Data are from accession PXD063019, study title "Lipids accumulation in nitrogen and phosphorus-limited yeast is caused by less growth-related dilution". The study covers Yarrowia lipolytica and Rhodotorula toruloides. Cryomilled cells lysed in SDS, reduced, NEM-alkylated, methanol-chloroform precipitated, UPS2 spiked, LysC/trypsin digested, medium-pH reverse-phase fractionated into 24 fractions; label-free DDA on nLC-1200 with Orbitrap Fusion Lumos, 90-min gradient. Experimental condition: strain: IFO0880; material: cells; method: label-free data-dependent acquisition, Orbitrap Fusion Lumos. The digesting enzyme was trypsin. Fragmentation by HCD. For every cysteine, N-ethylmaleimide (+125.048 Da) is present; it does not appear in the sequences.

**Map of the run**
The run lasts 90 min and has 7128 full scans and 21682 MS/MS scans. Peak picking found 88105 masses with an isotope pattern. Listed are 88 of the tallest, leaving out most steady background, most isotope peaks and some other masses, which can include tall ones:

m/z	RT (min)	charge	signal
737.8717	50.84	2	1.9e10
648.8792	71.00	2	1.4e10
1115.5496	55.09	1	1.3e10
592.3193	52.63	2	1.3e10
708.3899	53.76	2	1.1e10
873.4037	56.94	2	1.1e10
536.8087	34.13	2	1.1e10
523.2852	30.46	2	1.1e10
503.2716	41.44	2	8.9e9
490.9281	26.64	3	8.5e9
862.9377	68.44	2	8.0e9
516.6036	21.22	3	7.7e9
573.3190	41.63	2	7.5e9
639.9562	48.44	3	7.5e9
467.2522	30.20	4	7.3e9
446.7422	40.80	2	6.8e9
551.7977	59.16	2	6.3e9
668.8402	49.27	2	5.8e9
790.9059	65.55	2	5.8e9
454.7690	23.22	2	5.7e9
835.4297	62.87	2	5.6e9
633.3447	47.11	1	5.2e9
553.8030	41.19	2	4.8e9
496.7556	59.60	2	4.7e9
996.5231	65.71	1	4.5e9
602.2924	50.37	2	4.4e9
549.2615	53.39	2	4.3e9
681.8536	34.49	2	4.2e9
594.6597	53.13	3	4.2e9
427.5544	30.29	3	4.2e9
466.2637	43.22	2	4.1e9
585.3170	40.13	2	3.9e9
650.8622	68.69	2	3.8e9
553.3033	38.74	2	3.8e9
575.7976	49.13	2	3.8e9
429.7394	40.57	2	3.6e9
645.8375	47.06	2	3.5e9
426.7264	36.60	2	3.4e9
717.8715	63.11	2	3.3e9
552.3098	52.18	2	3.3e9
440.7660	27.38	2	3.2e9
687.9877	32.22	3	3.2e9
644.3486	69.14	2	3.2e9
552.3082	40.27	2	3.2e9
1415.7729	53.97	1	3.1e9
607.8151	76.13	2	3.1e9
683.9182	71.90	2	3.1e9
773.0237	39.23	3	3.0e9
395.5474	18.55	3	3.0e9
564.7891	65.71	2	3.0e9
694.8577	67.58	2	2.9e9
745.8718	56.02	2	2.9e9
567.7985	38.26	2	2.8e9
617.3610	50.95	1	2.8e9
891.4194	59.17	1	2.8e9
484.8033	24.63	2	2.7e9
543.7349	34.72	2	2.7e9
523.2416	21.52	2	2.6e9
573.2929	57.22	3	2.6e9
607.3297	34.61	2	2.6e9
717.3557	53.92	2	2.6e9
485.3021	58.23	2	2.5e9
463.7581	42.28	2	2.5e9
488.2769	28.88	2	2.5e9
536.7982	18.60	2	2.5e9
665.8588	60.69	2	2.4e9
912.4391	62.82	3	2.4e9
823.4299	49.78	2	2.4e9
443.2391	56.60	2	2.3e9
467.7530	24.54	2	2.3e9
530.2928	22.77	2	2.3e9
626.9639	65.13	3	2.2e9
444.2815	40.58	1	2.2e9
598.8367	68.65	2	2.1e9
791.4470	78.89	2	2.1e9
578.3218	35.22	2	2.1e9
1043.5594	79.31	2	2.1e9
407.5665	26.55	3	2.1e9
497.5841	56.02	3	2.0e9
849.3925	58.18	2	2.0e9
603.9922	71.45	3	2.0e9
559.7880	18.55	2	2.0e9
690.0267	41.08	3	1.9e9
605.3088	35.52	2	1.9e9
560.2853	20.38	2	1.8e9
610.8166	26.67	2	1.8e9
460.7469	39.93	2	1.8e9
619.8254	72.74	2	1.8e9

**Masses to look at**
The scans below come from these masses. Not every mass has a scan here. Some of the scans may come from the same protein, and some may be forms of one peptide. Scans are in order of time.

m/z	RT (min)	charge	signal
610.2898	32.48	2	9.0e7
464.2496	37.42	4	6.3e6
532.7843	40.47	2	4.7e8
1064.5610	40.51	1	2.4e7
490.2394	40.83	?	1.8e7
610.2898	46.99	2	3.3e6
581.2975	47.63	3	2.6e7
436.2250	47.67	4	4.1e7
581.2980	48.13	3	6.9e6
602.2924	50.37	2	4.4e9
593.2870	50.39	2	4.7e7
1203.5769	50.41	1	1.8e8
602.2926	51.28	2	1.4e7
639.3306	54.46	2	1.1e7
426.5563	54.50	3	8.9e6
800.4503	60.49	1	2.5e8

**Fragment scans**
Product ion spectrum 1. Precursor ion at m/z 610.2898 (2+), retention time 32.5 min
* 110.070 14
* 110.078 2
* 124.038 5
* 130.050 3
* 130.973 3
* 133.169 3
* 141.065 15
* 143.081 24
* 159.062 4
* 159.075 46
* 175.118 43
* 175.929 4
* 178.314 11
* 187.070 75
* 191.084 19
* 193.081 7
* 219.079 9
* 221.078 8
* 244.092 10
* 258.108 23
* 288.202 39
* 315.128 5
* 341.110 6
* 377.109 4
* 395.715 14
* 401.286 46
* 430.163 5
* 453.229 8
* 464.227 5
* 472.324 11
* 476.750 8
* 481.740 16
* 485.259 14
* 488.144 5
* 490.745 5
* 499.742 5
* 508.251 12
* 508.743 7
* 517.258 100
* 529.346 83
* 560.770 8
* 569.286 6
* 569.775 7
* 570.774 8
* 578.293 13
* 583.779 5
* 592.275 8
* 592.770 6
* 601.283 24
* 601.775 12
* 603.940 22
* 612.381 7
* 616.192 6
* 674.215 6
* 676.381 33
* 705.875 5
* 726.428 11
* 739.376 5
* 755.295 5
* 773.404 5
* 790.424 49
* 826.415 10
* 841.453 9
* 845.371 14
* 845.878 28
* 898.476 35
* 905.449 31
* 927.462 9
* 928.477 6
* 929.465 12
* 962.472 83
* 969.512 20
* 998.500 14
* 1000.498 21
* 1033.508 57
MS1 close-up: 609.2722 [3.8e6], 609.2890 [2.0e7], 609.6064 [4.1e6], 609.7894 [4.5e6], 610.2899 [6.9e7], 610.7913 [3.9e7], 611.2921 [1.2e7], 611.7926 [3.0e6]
What each peak is: 175.12 y1 +R | 288.20 y2 +L | 401.29 y3 +L | 472.32 y4 +A | 529.35 y5 +G | 676.38 y6 +M[+15.9949] | 790.42 y7 +N | 395.72 y7^2 | 905.45 y8 +D | 453.23 y8^2 | 962.47 y9 +G | 481.74 y9^2 | 1033.51 y10 +A | 517.26 y10^2 | 187.07 b2 +GE | 258.11 b3 +A | 315.13 b4 +G | 612.38 y6-CH4SO | 726.43 y7-CH4SO | 773.40 y7-NH3 | 841.45 y8-CH4SO | 898.48 y9-CH4SO | 969.51 y10-CH4SO | 485.26 y10-CH4SO^2 | 508.25 y10-H2O^2 | 508.74 y10-NH3^2 | 674.22 b7-NH3 | 755.30 b9-CH4SO | 159.08 a2 | 578.29 p-CH4SO^2 | 601.28 p-H2O^2 | 601.78 p-NH3^2 | 244.09 int. AGD | 377.11 int. DNM[+15.9949]
Top candidate: GEAGDNM[+15.9949]GALLR (99%)

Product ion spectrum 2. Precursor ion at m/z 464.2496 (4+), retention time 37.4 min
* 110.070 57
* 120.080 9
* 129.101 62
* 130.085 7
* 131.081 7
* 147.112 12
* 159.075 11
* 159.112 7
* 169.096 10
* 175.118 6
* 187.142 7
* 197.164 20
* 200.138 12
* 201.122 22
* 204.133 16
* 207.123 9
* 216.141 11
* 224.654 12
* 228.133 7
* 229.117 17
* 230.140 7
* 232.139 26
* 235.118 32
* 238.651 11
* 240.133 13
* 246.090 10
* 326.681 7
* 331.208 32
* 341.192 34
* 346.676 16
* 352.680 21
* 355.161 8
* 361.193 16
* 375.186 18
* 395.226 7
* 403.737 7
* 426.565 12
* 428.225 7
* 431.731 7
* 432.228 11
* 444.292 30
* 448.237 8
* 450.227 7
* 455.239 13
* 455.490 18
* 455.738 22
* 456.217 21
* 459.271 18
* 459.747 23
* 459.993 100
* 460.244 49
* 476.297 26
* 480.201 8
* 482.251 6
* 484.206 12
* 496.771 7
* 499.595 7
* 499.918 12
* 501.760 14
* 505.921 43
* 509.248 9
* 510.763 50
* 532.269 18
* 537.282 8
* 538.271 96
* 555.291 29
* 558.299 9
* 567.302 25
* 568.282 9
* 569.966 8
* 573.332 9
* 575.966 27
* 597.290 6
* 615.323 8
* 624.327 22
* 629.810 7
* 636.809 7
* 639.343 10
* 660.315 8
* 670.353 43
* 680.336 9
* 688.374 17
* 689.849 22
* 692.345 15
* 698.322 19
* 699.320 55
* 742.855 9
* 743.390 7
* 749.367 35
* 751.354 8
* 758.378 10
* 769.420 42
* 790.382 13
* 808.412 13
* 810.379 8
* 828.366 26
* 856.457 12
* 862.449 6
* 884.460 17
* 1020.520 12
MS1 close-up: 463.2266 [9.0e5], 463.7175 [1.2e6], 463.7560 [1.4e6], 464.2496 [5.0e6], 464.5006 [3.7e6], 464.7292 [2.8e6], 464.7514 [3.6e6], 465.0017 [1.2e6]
What each peak is: 147.11 y1 +K | 204.13 y2 +G | 341.19 y3 +H | 456.22 y4 +D | 555.29 y5 +V | 692.35 y6 +H | 346.68 y6^2 | 749.37 y7 +G | 375.19 y7^2 | 862.45 y8 +I | 431.73 y8^2 | 482.25 y9^2 +T | 1020.52 y10 +G | 510.76 y10^2 | 567.30 y11^2 +I | 624.33 y12^2 +N | 689.85 y13^2 +M | 758.38 y14^2 +H | 505.92 y14^3 | 538.27 y15^3 +P | 575.97 y16^3 +L | 432.23 y16^4 | 476.30 b4 | 238.65 b4^2 | 361.19 b6^2 +MN | 496.77 b9^2 +IGT | 569.97 b16^3 | 129.10 y1-H2O | 130.09 y1-NH3 | 537.28 y5-H2O | 501.76 y10-H2O^2 | 558.30 y11-H2O^2 | 615.32 y12-H2O^2 | 459.27 b4-NH3 | 230.14 b4-NH3^2 | 352.68 b6-NH3^2 | 459.75 p-H2O^4 | 459.99 p-NH3^4 | 131.08 int. GT-CO | 159.08 int. GT | 200.14 int. NI-CO | 207.12 int. PH-CO | 228.13 int. NI | 235.12 int. PH | 246.09 int. MN | 480.20 int. PHMN | 110.07 Imm-H | 460.24 p-NH3^4 13C
Top candidate: KLPHMNIGTIGHVDHGK (99%)

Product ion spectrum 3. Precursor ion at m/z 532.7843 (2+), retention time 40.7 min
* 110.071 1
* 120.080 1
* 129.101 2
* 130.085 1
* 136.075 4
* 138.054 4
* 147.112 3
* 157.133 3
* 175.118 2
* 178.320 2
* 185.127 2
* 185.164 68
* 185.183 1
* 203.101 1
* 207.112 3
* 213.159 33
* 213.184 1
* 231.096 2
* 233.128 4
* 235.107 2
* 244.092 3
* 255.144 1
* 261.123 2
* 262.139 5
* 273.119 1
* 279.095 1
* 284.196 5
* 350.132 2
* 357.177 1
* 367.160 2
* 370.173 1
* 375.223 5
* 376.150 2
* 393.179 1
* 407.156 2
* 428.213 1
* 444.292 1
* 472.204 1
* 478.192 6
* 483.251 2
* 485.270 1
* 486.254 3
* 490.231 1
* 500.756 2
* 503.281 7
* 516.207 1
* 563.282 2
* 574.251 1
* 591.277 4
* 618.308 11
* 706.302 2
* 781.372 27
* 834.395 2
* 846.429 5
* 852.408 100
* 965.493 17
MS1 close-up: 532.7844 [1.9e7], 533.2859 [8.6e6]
What each peak is: 147.11 y1 +K | 262.14 y2 +D | 375.22 y3 +I | 503.28 y4 +Q | 618.31 y5 +D | 781.37 y6 +Y | 852.41 y7 +A | 965.49 y8 +L | 483.25 y8^2 | 213.16 b2 +VL | 284.20 b3 +A | 129.10 y1-H2O | 130.09 y1-NH3 | 485.27 y4-H2O | 486.25 y4-NH3 | 834.40 y7-H2O | 185.16 a2 | 157.13 int. LA-CO | 185.13 int. LA | 207.11 int. AY-CO | 235.11 int. AY | 244.09 int. DQ | 279.10 int. YD | 350.13 int. AYD | 357.18 int. DQI | 407.16 int. YDQ | 472.20 int. DQID | 478.19 int. AYDQ | 136.08 Imm-Y
Top candidate: VLAYDQIDK (99%)

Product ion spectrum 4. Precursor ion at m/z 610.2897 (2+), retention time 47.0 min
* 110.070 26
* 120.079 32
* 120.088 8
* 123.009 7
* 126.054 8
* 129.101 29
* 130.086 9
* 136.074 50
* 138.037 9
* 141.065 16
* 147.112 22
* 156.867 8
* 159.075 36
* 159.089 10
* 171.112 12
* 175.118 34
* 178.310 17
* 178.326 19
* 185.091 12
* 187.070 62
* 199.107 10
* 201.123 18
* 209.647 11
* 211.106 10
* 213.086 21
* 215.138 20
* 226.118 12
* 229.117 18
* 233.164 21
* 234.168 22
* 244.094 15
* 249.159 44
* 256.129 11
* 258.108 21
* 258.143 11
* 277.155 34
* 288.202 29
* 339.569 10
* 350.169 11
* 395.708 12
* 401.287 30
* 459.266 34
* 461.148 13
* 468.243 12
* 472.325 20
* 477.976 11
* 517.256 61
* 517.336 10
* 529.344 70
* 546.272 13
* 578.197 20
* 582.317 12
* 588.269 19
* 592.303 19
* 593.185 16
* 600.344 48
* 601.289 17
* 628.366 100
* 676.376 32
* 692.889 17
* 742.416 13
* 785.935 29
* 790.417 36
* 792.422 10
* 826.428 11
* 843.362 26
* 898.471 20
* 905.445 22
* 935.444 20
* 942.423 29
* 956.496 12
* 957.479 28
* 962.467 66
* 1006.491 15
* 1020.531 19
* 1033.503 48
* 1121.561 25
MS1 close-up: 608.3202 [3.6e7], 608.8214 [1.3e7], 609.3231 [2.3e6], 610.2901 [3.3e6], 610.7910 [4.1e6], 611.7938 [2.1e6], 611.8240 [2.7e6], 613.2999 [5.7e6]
Same precursor as scan 1, but 14 min later. Shared peaks include that scan's y5, y6, y7, y7^2, y8, y9, y10 and y10^2.
What each peak is: 175.12 y1 +R | 288.20 y2 +L | 401.29 y3 +L | 472.33 y4 +A | 529.34 y5 +G | 676.38 y6 +M[+15.9949] | 790.42 y7 +N | 395.71 y7^2 | 905.45 y8 +D | 962.47 y9 +G | 1033.50 y10 +A | 517.26 y10^2 | 187.07 b2 +GE | 258.11 b3 +A | 898.47 y9-CH4SO | 159.08 a2 | 601.29 p-H2O^2
Top candidate: GEAGDNM[+15.9949]GALLR (99%)

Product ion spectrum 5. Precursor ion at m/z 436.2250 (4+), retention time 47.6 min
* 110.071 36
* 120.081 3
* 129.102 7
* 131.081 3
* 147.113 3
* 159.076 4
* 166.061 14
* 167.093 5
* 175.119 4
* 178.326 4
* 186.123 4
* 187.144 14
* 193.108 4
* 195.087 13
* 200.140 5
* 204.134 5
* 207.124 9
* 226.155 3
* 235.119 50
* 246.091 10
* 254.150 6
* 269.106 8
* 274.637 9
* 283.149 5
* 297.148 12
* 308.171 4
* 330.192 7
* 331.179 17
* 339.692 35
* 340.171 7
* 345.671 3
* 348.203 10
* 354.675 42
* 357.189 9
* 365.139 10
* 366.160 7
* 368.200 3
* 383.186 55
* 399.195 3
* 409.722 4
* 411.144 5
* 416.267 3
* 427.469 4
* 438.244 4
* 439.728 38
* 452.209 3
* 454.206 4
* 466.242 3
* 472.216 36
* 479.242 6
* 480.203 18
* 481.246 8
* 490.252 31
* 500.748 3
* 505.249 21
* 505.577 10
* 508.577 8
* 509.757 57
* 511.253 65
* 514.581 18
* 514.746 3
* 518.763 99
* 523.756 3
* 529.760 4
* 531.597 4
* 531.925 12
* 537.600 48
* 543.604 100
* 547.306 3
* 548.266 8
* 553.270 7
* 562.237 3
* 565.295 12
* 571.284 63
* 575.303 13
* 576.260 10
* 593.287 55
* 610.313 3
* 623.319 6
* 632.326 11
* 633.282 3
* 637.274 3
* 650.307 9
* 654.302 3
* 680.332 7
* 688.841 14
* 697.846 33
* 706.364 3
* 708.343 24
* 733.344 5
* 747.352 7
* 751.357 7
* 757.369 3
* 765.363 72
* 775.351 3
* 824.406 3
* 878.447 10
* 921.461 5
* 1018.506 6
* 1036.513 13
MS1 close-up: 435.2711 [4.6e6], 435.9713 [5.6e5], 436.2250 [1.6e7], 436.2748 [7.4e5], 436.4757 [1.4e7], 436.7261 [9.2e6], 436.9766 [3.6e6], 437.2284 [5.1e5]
What each peak is: 147.11 y1 +K | 204.13 y2 +G | 357.19 y3 +H[+15.9949] | 472.22 y4 +D | 571.28 y5 +V | 708.34 y6 +H | 354.68 y6^2 | 765.36 y7 +G | 383.19 y7^2 | 878.45 y8 +I | 439.73 y8^2 | 490.25 y9^2 +T | 1036.51 y10 +G | 518.76 y10^2 | 575.30 y11^2 +I | 632.33 y12^2 +N | 697.85 y13^2 +M | 511.25 y14^3 +H | 543.60 y15^3 +P | 348.20 b3 +LPH | 479.24 b4 +M | 593.29 b5 +N | 297.15 b5^2 | 706.36 b6 +I | 129.10 y1-H2O | 186.12 y2-H2O | 454.21 y4-H2O | 553.27 y5-H2O | 345.67 y6-H2O^2 | 747.35 y7-H2O | 481.25 y9-H2O^2 | 1018.51 y10-H2O | 509.76 y10-H2O^2 | 623.32 y12-H2O^2 | 688.84 y13-H2O^2 | 757.37 y14-H2O^2 | 330.19 b3-H2O | 576.26 b5-NH3 | 565.30 a5 | 131.08 int. GT-CO | 159.08 int. GT | 167.09 int. GH-CO | 195.09 int. GH | 207.12 int. PH-CO | 235.12 int. PH | 246.09 int. MN | 269.11 int. HM | 308.17 int. IGH | 366.16 int. PHM | 480.20 int. PHMN | 650.31 int. PHMNIG | 110.07 Imm-H
Top candidate: LPHMNIGTIGHVDH[+15.9949]GK (90%)

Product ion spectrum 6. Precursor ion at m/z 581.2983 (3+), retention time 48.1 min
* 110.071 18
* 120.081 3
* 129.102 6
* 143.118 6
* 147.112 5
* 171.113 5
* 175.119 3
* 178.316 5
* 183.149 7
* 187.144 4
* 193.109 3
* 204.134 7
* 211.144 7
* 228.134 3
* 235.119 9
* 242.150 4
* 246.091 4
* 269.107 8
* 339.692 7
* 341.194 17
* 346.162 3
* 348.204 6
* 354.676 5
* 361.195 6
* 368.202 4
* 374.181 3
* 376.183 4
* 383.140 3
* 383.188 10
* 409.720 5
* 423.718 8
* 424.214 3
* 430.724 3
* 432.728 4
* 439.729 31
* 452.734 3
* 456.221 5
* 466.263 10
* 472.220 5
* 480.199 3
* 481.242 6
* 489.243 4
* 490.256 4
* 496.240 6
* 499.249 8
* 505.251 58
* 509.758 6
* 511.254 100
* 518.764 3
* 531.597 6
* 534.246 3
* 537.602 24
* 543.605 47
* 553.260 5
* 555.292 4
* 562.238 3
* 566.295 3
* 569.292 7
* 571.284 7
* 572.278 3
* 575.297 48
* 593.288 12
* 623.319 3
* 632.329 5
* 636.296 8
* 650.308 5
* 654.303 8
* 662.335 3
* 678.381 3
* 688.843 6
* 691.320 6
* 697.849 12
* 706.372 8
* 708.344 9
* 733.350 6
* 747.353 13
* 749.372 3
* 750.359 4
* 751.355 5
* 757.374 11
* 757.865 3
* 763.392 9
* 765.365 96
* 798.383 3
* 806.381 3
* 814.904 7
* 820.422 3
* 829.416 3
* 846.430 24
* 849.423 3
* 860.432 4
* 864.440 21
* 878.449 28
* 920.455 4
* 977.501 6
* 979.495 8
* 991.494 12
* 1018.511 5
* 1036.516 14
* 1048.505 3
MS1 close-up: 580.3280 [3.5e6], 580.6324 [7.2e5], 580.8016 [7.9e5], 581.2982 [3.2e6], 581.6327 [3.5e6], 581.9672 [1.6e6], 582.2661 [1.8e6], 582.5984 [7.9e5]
Same neutral mass as scan 5, at another charge. A modification may sit on another residue here, which would move the fragments between the two sites. Shared peaks include that scan's y8^2, y9^2, y10, y10^2, y12^2, y13^2, y14^3 and y15^3.
What each peak is: 147.11 y1 +K | 204.13 y2 +G | 341.19 y3 +H | 456.22 y4 +D | 555.29 y5 +V | 708.34 y6 +H[+15.9949] | 354.68 y6^2 | 765.37 y7 +G | 383.19 y7^2 | 878.45 y8 +I | 439.73 y8^2 | 979.50 y9 +T | 490.26 y9^2 | 1036.52 y10 +G | 518.76 y10^2 | 632.33 y12^2 +NI | 697.85 y13^2 +M | 511.25 y14^3 +H | 814.90 y15^2 +P | 543.61 y15^3 | 211.14 b2 +LP | 348.20 b3 +H | 593.29 b5 +MN | 706.37 b6 +I | 763.39 b7 +G | 864.44 b8 +T | 432.73 b8^2 | 129.10 y1-H2O | 691.32 y6-NH3 | 346.16 y6-NH3^2 | 747.35 y7-H2O | 374.18 y7-H2O^2 | 860.43 y8-H2O | 430.72 y8-H2O^2 | 481.24 y9-H2O^2 | 1018.51 y10-H2O | 509.76 y10-H2O^2 | 566.30 y11-H2O^2 | 623.32 y12-H2O^2 | 688.84 y13-H2O^2 | 757.37 y14-H2O^2 | 757.87 y14-NH3^2 | 846.43 b8-H2O | 423.72 b8-H2O^2 | 424.21 b8-NH3^2 | 183.15 a2 | 678.38 a6 | 143.12 int. IG-CO | 171.11 int. IG | 228.13 int. NI | 235.12 int. PH | 246.09 int. MN | 269.11 int. HM | 650.31 int. PHMNIG | 110.07 Imm-H
Top candidate: LPHMNIGTIGH[+15.9949]VDHGK (70%)

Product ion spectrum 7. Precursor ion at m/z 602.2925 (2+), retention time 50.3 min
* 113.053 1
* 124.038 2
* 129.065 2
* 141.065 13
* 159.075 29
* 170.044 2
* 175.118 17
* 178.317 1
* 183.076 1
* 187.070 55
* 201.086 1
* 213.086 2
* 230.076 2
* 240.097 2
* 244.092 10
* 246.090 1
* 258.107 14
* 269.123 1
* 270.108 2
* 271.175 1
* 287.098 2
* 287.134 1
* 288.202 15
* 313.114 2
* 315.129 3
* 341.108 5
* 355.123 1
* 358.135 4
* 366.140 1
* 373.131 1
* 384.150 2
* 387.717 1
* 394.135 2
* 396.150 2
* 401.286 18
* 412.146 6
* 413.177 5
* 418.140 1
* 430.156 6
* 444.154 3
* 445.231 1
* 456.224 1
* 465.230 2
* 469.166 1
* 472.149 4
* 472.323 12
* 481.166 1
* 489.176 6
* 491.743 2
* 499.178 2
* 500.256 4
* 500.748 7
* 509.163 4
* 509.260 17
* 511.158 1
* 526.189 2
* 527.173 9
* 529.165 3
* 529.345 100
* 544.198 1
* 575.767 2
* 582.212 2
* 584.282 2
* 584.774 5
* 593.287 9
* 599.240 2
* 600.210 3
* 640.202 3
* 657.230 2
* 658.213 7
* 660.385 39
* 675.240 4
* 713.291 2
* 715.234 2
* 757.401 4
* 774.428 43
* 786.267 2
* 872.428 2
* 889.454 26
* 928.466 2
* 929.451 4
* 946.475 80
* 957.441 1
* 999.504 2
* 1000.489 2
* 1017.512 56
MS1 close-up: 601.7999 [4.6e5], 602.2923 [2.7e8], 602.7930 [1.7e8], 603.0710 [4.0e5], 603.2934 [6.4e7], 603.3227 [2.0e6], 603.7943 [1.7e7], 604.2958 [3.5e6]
Against scan 4, the neutral mass is about 15.99 Da lighter. Shared peaks include that scan's b2, b3, y1, y2, y3, y4 and y5. Moved by the same mass, divided by the ion's charge: scan 4's y6 to 660.39, y7 to 774.43, y7^2 to 387.72, y8 to 889.45, y9 to 946.48.
What each peak is: 175.12 y1 +R | 288.20 y2 +L | 401.29 y3 +L | 472.32 y4 +A | 529.35 y5 +G | 660.39 y6 +M | 774.43 y7 +N | 387.72 y7^2 | 889.45 y8 +D | 445.23 y8^2 | 946.48 y9 +G | 1017.51 y10 +A | 509.26 y10^2 | 187.07 b2 +GE | 258.11 b3 +A | 315.13 b4 +G | 430.16 b5 +D | 544.20 b6 +N | 675.24 b7 +M | 271.18 y2-NH3 | 757.40 y7-NH3 | 872.43 y8-NH3 | 928.47 y9-H2O | 929.45 y9-NH3 | 465.23 y9-NH3^2 | 999.50 y10-H2O | 1000.49 y10-NH3 | 500.26 y10-H2O^2 | 500.75 y10-NH3^2 | 240.10 b3-H2O | 412.15 b5-H2O | 526.19 b6-H2O | 527.17 b6-NH3 | 657.23 b7-H2O | 658.21 b7-NH3 | 715.23 b8-NH3 | 786.27 b9-NH3 | 159.08 a2 | 287.13 a4 | 593.29 p-H2O^2 | 129.07 int. AG | 183.08 int. EA-H2O | 201.09 int. EA | 230.08 int. DN | 244.09 int. AGD | 246.09 int. NM | 287.10 int. GDN | 358.14 int. AGDN | 418.14 int. GDNM
Top candidate: GEAGDNMGALLR (99%)

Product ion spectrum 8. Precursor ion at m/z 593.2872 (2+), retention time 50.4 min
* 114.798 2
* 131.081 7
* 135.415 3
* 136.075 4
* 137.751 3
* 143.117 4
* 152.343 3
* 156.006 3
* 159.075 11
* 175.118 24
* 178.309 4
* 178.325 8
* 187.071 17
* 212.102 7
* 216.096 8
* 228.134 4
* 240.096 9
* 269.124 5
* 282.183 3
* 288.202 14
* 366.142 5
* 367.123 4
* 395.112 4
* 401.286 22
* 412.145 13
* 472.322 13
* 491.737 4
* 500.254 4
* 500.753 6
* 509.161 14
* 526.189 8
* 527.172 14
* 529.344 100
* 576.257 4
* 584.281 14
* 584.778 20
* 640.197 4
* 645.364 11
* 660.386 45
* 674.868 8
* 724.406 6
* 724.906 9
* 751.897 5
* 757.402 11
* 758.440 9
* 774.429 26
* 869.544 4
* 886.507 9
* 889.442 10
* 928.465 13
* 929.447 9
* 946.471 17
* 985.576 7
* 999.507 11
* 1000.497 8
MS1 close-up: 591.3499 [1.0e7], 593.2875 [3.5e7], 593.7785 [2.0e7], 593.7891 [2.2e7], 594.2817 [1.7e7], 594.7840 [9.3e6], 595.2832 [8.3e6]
What each peak is: nothing assigned
Top candidate: no peptide assigned

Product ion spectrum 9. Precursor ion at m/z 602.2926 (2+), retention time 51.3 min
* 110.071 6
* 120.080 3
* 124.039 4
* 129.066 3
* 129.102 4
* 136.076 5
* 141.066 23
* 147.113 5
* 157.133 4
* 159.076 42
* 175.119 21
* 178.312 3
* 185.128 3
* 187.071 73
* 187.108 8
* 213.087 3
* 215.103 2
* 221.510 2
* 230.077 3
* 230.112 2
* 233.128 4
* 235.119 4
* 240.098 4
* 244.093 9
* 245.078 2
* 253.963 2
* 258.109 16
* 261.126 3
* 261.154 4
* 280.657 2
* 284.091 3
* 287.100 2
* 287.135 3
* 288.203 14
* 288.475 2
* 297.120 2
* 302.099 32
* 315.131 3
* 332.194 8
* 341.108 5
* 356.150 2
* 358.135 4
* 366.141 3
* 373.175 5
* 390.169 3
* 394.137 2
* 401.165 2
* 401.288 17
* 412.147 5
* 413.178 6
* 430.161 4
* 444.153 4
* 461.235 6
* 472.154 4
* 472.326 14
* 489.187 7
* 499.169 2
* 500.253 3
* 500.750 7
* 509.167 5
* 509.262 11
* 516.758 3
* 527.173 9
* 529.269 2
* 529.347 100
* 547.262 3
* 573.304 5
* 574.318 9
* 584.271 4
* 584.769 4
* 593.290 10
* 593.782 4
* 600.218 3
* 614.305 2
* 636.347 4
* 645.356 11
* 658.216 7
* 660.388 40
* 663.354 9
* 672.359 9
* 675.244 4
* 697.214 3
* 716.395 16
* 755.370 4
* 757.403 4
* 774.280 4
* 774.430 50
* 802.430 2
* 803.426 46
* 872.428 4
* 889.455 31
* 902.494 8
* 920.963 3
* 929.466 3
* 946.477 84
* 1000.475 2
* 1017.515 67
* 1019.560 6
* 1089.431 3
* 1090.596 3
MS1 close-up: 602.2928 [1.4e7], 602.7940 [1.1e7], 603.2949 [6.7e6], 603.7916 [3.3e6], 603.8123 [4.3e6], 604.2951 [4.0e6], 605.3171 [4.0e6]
Same precursor as scan 7. The peaks in common include scan 7's y4, y5, y6, y7, y8, y9, y10 and y10^2.
What each peak is: 175.12 y1 +R | 288.20 y2 +L | 401.29 y3 +L | 472.33 y4 +A | 529.35 y5 +G | 660.39 y6 +M | 774.43 y7 +N | 889.46 y8 +D | 946.48 y9 +G | 1017.52 y10 +A | 509.26 y10^2 | 187.07 b2 +GE | 258.11 b3 +A | 315.13 b4 +G | 430.16 b5 +D | 675.24 b7 +NM | 757.40 y7-NH3 | 872.43 y8-NH3 | 500.25 y10-H2O^2 | 500.75 y10-NH3^2 | 240.10 b3-H2O | 297.12 b4-H2O | 412.15 b5-H2O | 527.17 b6-NH3 | 658.22 b7-NH3 | 159.08 a2 | 230.11 a3 | 287.14 a4 | 593.29 p-H2O^2 | 593.78 p-NH3^2 | 129.07 int. AG | 157.13 int. AL-CO | 185.13 int. AL | 230.08 int. DN | 244.09 int. AGD | 287.10 int. GDN | 358.14 int. AGDN
Top candidate: GEAGDNMGALLR (99%)

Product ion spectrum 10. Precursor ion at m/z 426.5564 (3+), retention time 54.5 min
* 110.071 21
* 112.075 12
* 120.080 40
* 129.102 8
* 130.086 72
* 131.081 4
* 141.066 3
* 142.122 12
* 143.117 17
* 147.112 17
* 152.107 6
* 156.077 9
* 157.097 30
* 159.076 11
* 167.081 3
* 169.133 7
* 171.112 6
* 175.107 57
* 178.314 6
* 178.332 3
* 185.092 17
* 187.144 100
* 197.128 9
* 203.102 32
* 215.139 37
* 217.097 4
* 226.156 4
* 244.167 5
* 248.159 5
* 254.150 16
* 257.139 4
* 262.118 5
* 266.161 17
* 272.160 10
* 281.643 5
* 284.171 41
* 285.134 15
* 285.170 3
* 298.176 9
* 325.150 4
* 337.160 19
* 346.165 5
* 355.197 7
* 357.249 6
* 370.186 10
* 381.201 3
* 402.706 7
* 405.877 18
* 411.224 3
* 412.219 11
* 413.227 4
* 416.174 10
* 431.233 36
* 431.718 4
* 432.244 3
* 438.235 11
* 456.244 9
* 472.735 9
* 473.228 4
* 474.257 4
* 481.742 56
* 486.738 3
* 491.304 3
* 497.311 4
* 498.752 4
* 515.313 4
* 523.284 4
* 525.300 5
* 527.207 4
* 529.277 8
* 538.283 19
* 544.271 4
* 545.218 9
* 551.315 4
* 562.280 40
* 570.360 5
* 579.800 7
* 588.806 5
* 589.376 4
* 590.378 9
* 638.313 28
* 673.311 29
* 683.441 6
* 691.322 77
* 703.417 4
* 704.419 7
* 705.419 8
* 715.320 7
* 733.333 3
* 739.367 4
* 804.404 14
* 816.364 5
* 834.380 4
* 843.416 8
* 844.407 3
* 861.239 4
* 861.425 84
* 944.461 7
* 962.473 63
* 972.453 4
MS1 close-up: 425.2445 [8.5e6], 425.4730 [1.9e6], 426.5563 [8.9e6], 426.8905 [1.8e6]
What each peak is: 147.11 y1 +K | 284.17 y2 +H | 562.28 y4 +MF | 281.64 y4^2 | 691.32 y5 +E | 346.17 y5^2 | 804.40 y6 +I | 402.71 y6^2 | 861.43 y7 +G | 962.47 y8 +T | 481.74 y8^2 | 538.28 y9^2 +L | 588.81 y10^2 +T | 203.10 b2 +TT | 474.26 b5 +LTG | 129.10 y1-H2O | 130.09 y1-NH3 | 266.16 y2-H2O | 413.23 y3-H2O | 544.27 y4-H2O | 673.31 y5-H2O | 337.16 y5-H2O^2 | 843.42 y7-H2O | 844.41 y7-NH3 | 944.46 y8-H2O | 472.74 y8-H2O^2 | 473.23 y8-NH3^2 | 529.28 y9-H2O^2 | 579.80 y10-H2O^2 | 185.09 b2-H2O | 298.18 b3-H2O | 456.24 b5-H2O | 175.11 a2 | 131.08 int. TG-CO | 141.07 int. TG-H2O | 143.12 int. GI-CO | 159.08 int. TG | 171.11 int. GI | 187.14 int. TL-CO | 197.13 int. TL-H2O | 215.14 int. TL | 254.15 int. LTG-H2O | 257.14 int. FH-CO | 272.16 int. LTG | 285.13 int. FH | 416.17 int. MFH | 545.22 int. EMFH | 110.07 Imm-H | 120.08 Imm-F
Top candidate: TTLTGIEMFHK (99%)

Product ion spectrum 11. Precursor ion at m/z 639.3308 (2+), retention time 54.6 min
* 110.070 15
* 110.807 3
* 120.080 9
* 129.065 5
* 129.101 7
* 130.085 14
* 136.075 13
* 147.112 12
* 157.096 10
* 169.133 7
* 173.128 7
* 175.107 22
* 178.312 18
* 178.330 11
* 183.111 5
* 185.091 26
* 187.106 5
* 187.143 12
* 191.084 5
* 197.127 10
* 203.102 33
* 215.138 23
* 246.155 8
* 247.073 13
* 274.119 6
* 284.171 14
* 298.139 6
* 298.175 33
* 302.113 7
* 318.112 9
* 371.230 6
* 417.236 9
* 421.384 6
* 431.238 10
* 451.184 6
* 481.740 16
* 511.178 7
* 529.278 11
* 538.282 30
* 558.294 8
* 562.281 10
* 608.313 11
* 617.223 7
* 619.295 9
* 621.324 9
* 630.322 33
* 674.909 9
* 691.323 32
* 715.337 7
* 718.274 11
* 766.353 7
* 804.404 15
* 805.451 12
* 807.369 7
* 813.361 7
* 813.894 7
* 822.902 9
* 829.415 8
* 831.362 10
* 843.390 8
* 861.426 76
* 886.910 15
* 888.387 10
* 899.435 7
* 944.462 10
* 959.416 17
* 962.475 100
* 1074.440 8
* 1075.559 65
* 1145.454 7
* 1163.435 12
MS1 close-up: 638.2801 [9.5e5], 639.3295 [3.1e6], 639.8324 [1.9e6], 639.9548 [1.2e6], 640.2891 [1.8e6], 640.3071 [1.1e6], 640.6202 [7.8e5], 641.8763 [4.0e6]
The same neutral mass as scan 10, at another charge and at about the same time. Recurring here: scan 10's y2, y4, y5, y6, y7, y8, y8^2 and y9^2.
What each peak is: 147.11 y1 +K | 284.17 y2 +H | 431.24 y3 +F | 562.28 y4 +M | 691.32 y5 +E | 804.40 y6 +I | 861.43 y7 +G | 962.48 y8 +T | 481.74 y8^2 | 1075.56 y9 +L | 538.28 y9^2 | 203.10 b2 +TT | 417.24 b4 +LT | 129.10 y1-H2O | 130.09 y1-NH3 | 944.46 y8-H2O | 529.28 y9-H2O^2 | 185.09 b2-H2O | 298.18 b3-H2O | 829.42 b8-H2O | 175.11 a2 | 630.32 p-H2O^2 | 187.14 int. TL-CO | 197.13 int. TL-H2O | 215.14 int. TL | 110.07 Imm-H | 120.08 Imm-F
Top candidate: TTLTGIEMFHK (99%)

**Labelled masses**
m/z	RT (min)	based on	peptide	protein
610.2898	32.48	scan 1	GEAGDNM[+15.9949]GALLR	Elongation factor Tu (A0A0K3CJK3)
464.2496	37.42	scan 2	KLPHMNIGTIGHVDHGK	Elongation factor Tu (A0A0K3CJK3)
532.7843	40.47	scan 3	VLAYDQIDK	Elongation factor Tu (A0A0K3CJK3)
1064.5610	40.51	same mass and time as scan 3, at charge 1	VLAYDQIDK	Elongation factor Tu (A0A0K3CJK3)
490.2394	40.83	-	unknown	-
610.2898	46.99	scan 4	GEAGDNM[+15.9949]GALLR	Elongation factor Tu (A0A0K3CJK3)
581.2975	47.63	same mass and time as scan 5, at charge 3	LPHMNIGTIGHVDH[+15.9949]GK	Elongation factor Tu (A0A0K3CJK3)
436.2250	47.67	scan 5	LPHMNIGTIGHVDH[+15.9949]GK	Elongation factor Tu (A0A0K3CJK3)
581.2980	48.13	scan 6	LPHMNIGTIGH[+15.9949]VDHGK (uncertain)	Elongation factor Tu (A0A0K3CJK3), if the peptide is right
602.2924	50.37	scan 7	GEAGDNMGALLR	Elongation factor Tu (A0A0K3CJK3)
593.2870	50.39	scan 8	unknown	-
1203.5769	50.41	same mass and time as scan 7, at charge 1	GEAGDNMGALLR	Elongation factor Tu (A0A0K3CJK3)
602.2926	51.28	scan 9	GEAGDNMGALLR	Elongation factor Tu (A0A0K3CJK3)
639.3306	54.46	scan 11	TTLTGIEMFHK	Elongation factor Tu (A0A0K3CJK3)
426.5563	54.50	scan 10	TTLTGIEMFHK	Elongation factor Tu (A0A0K3CJK3)
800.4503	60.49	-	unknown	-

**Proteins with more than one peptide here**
- Scans 1, 2, 3, 4, 5, 7, 9, 10 and 11: 5 peptides of Elongation factor Tu (FGENESH: predicted gene_8.421, A0A0K3CJK3). These scans cover residues 71-87, 107-115, 319-329 and 334-345 of its 464 residues. Scan 6 may belong here too.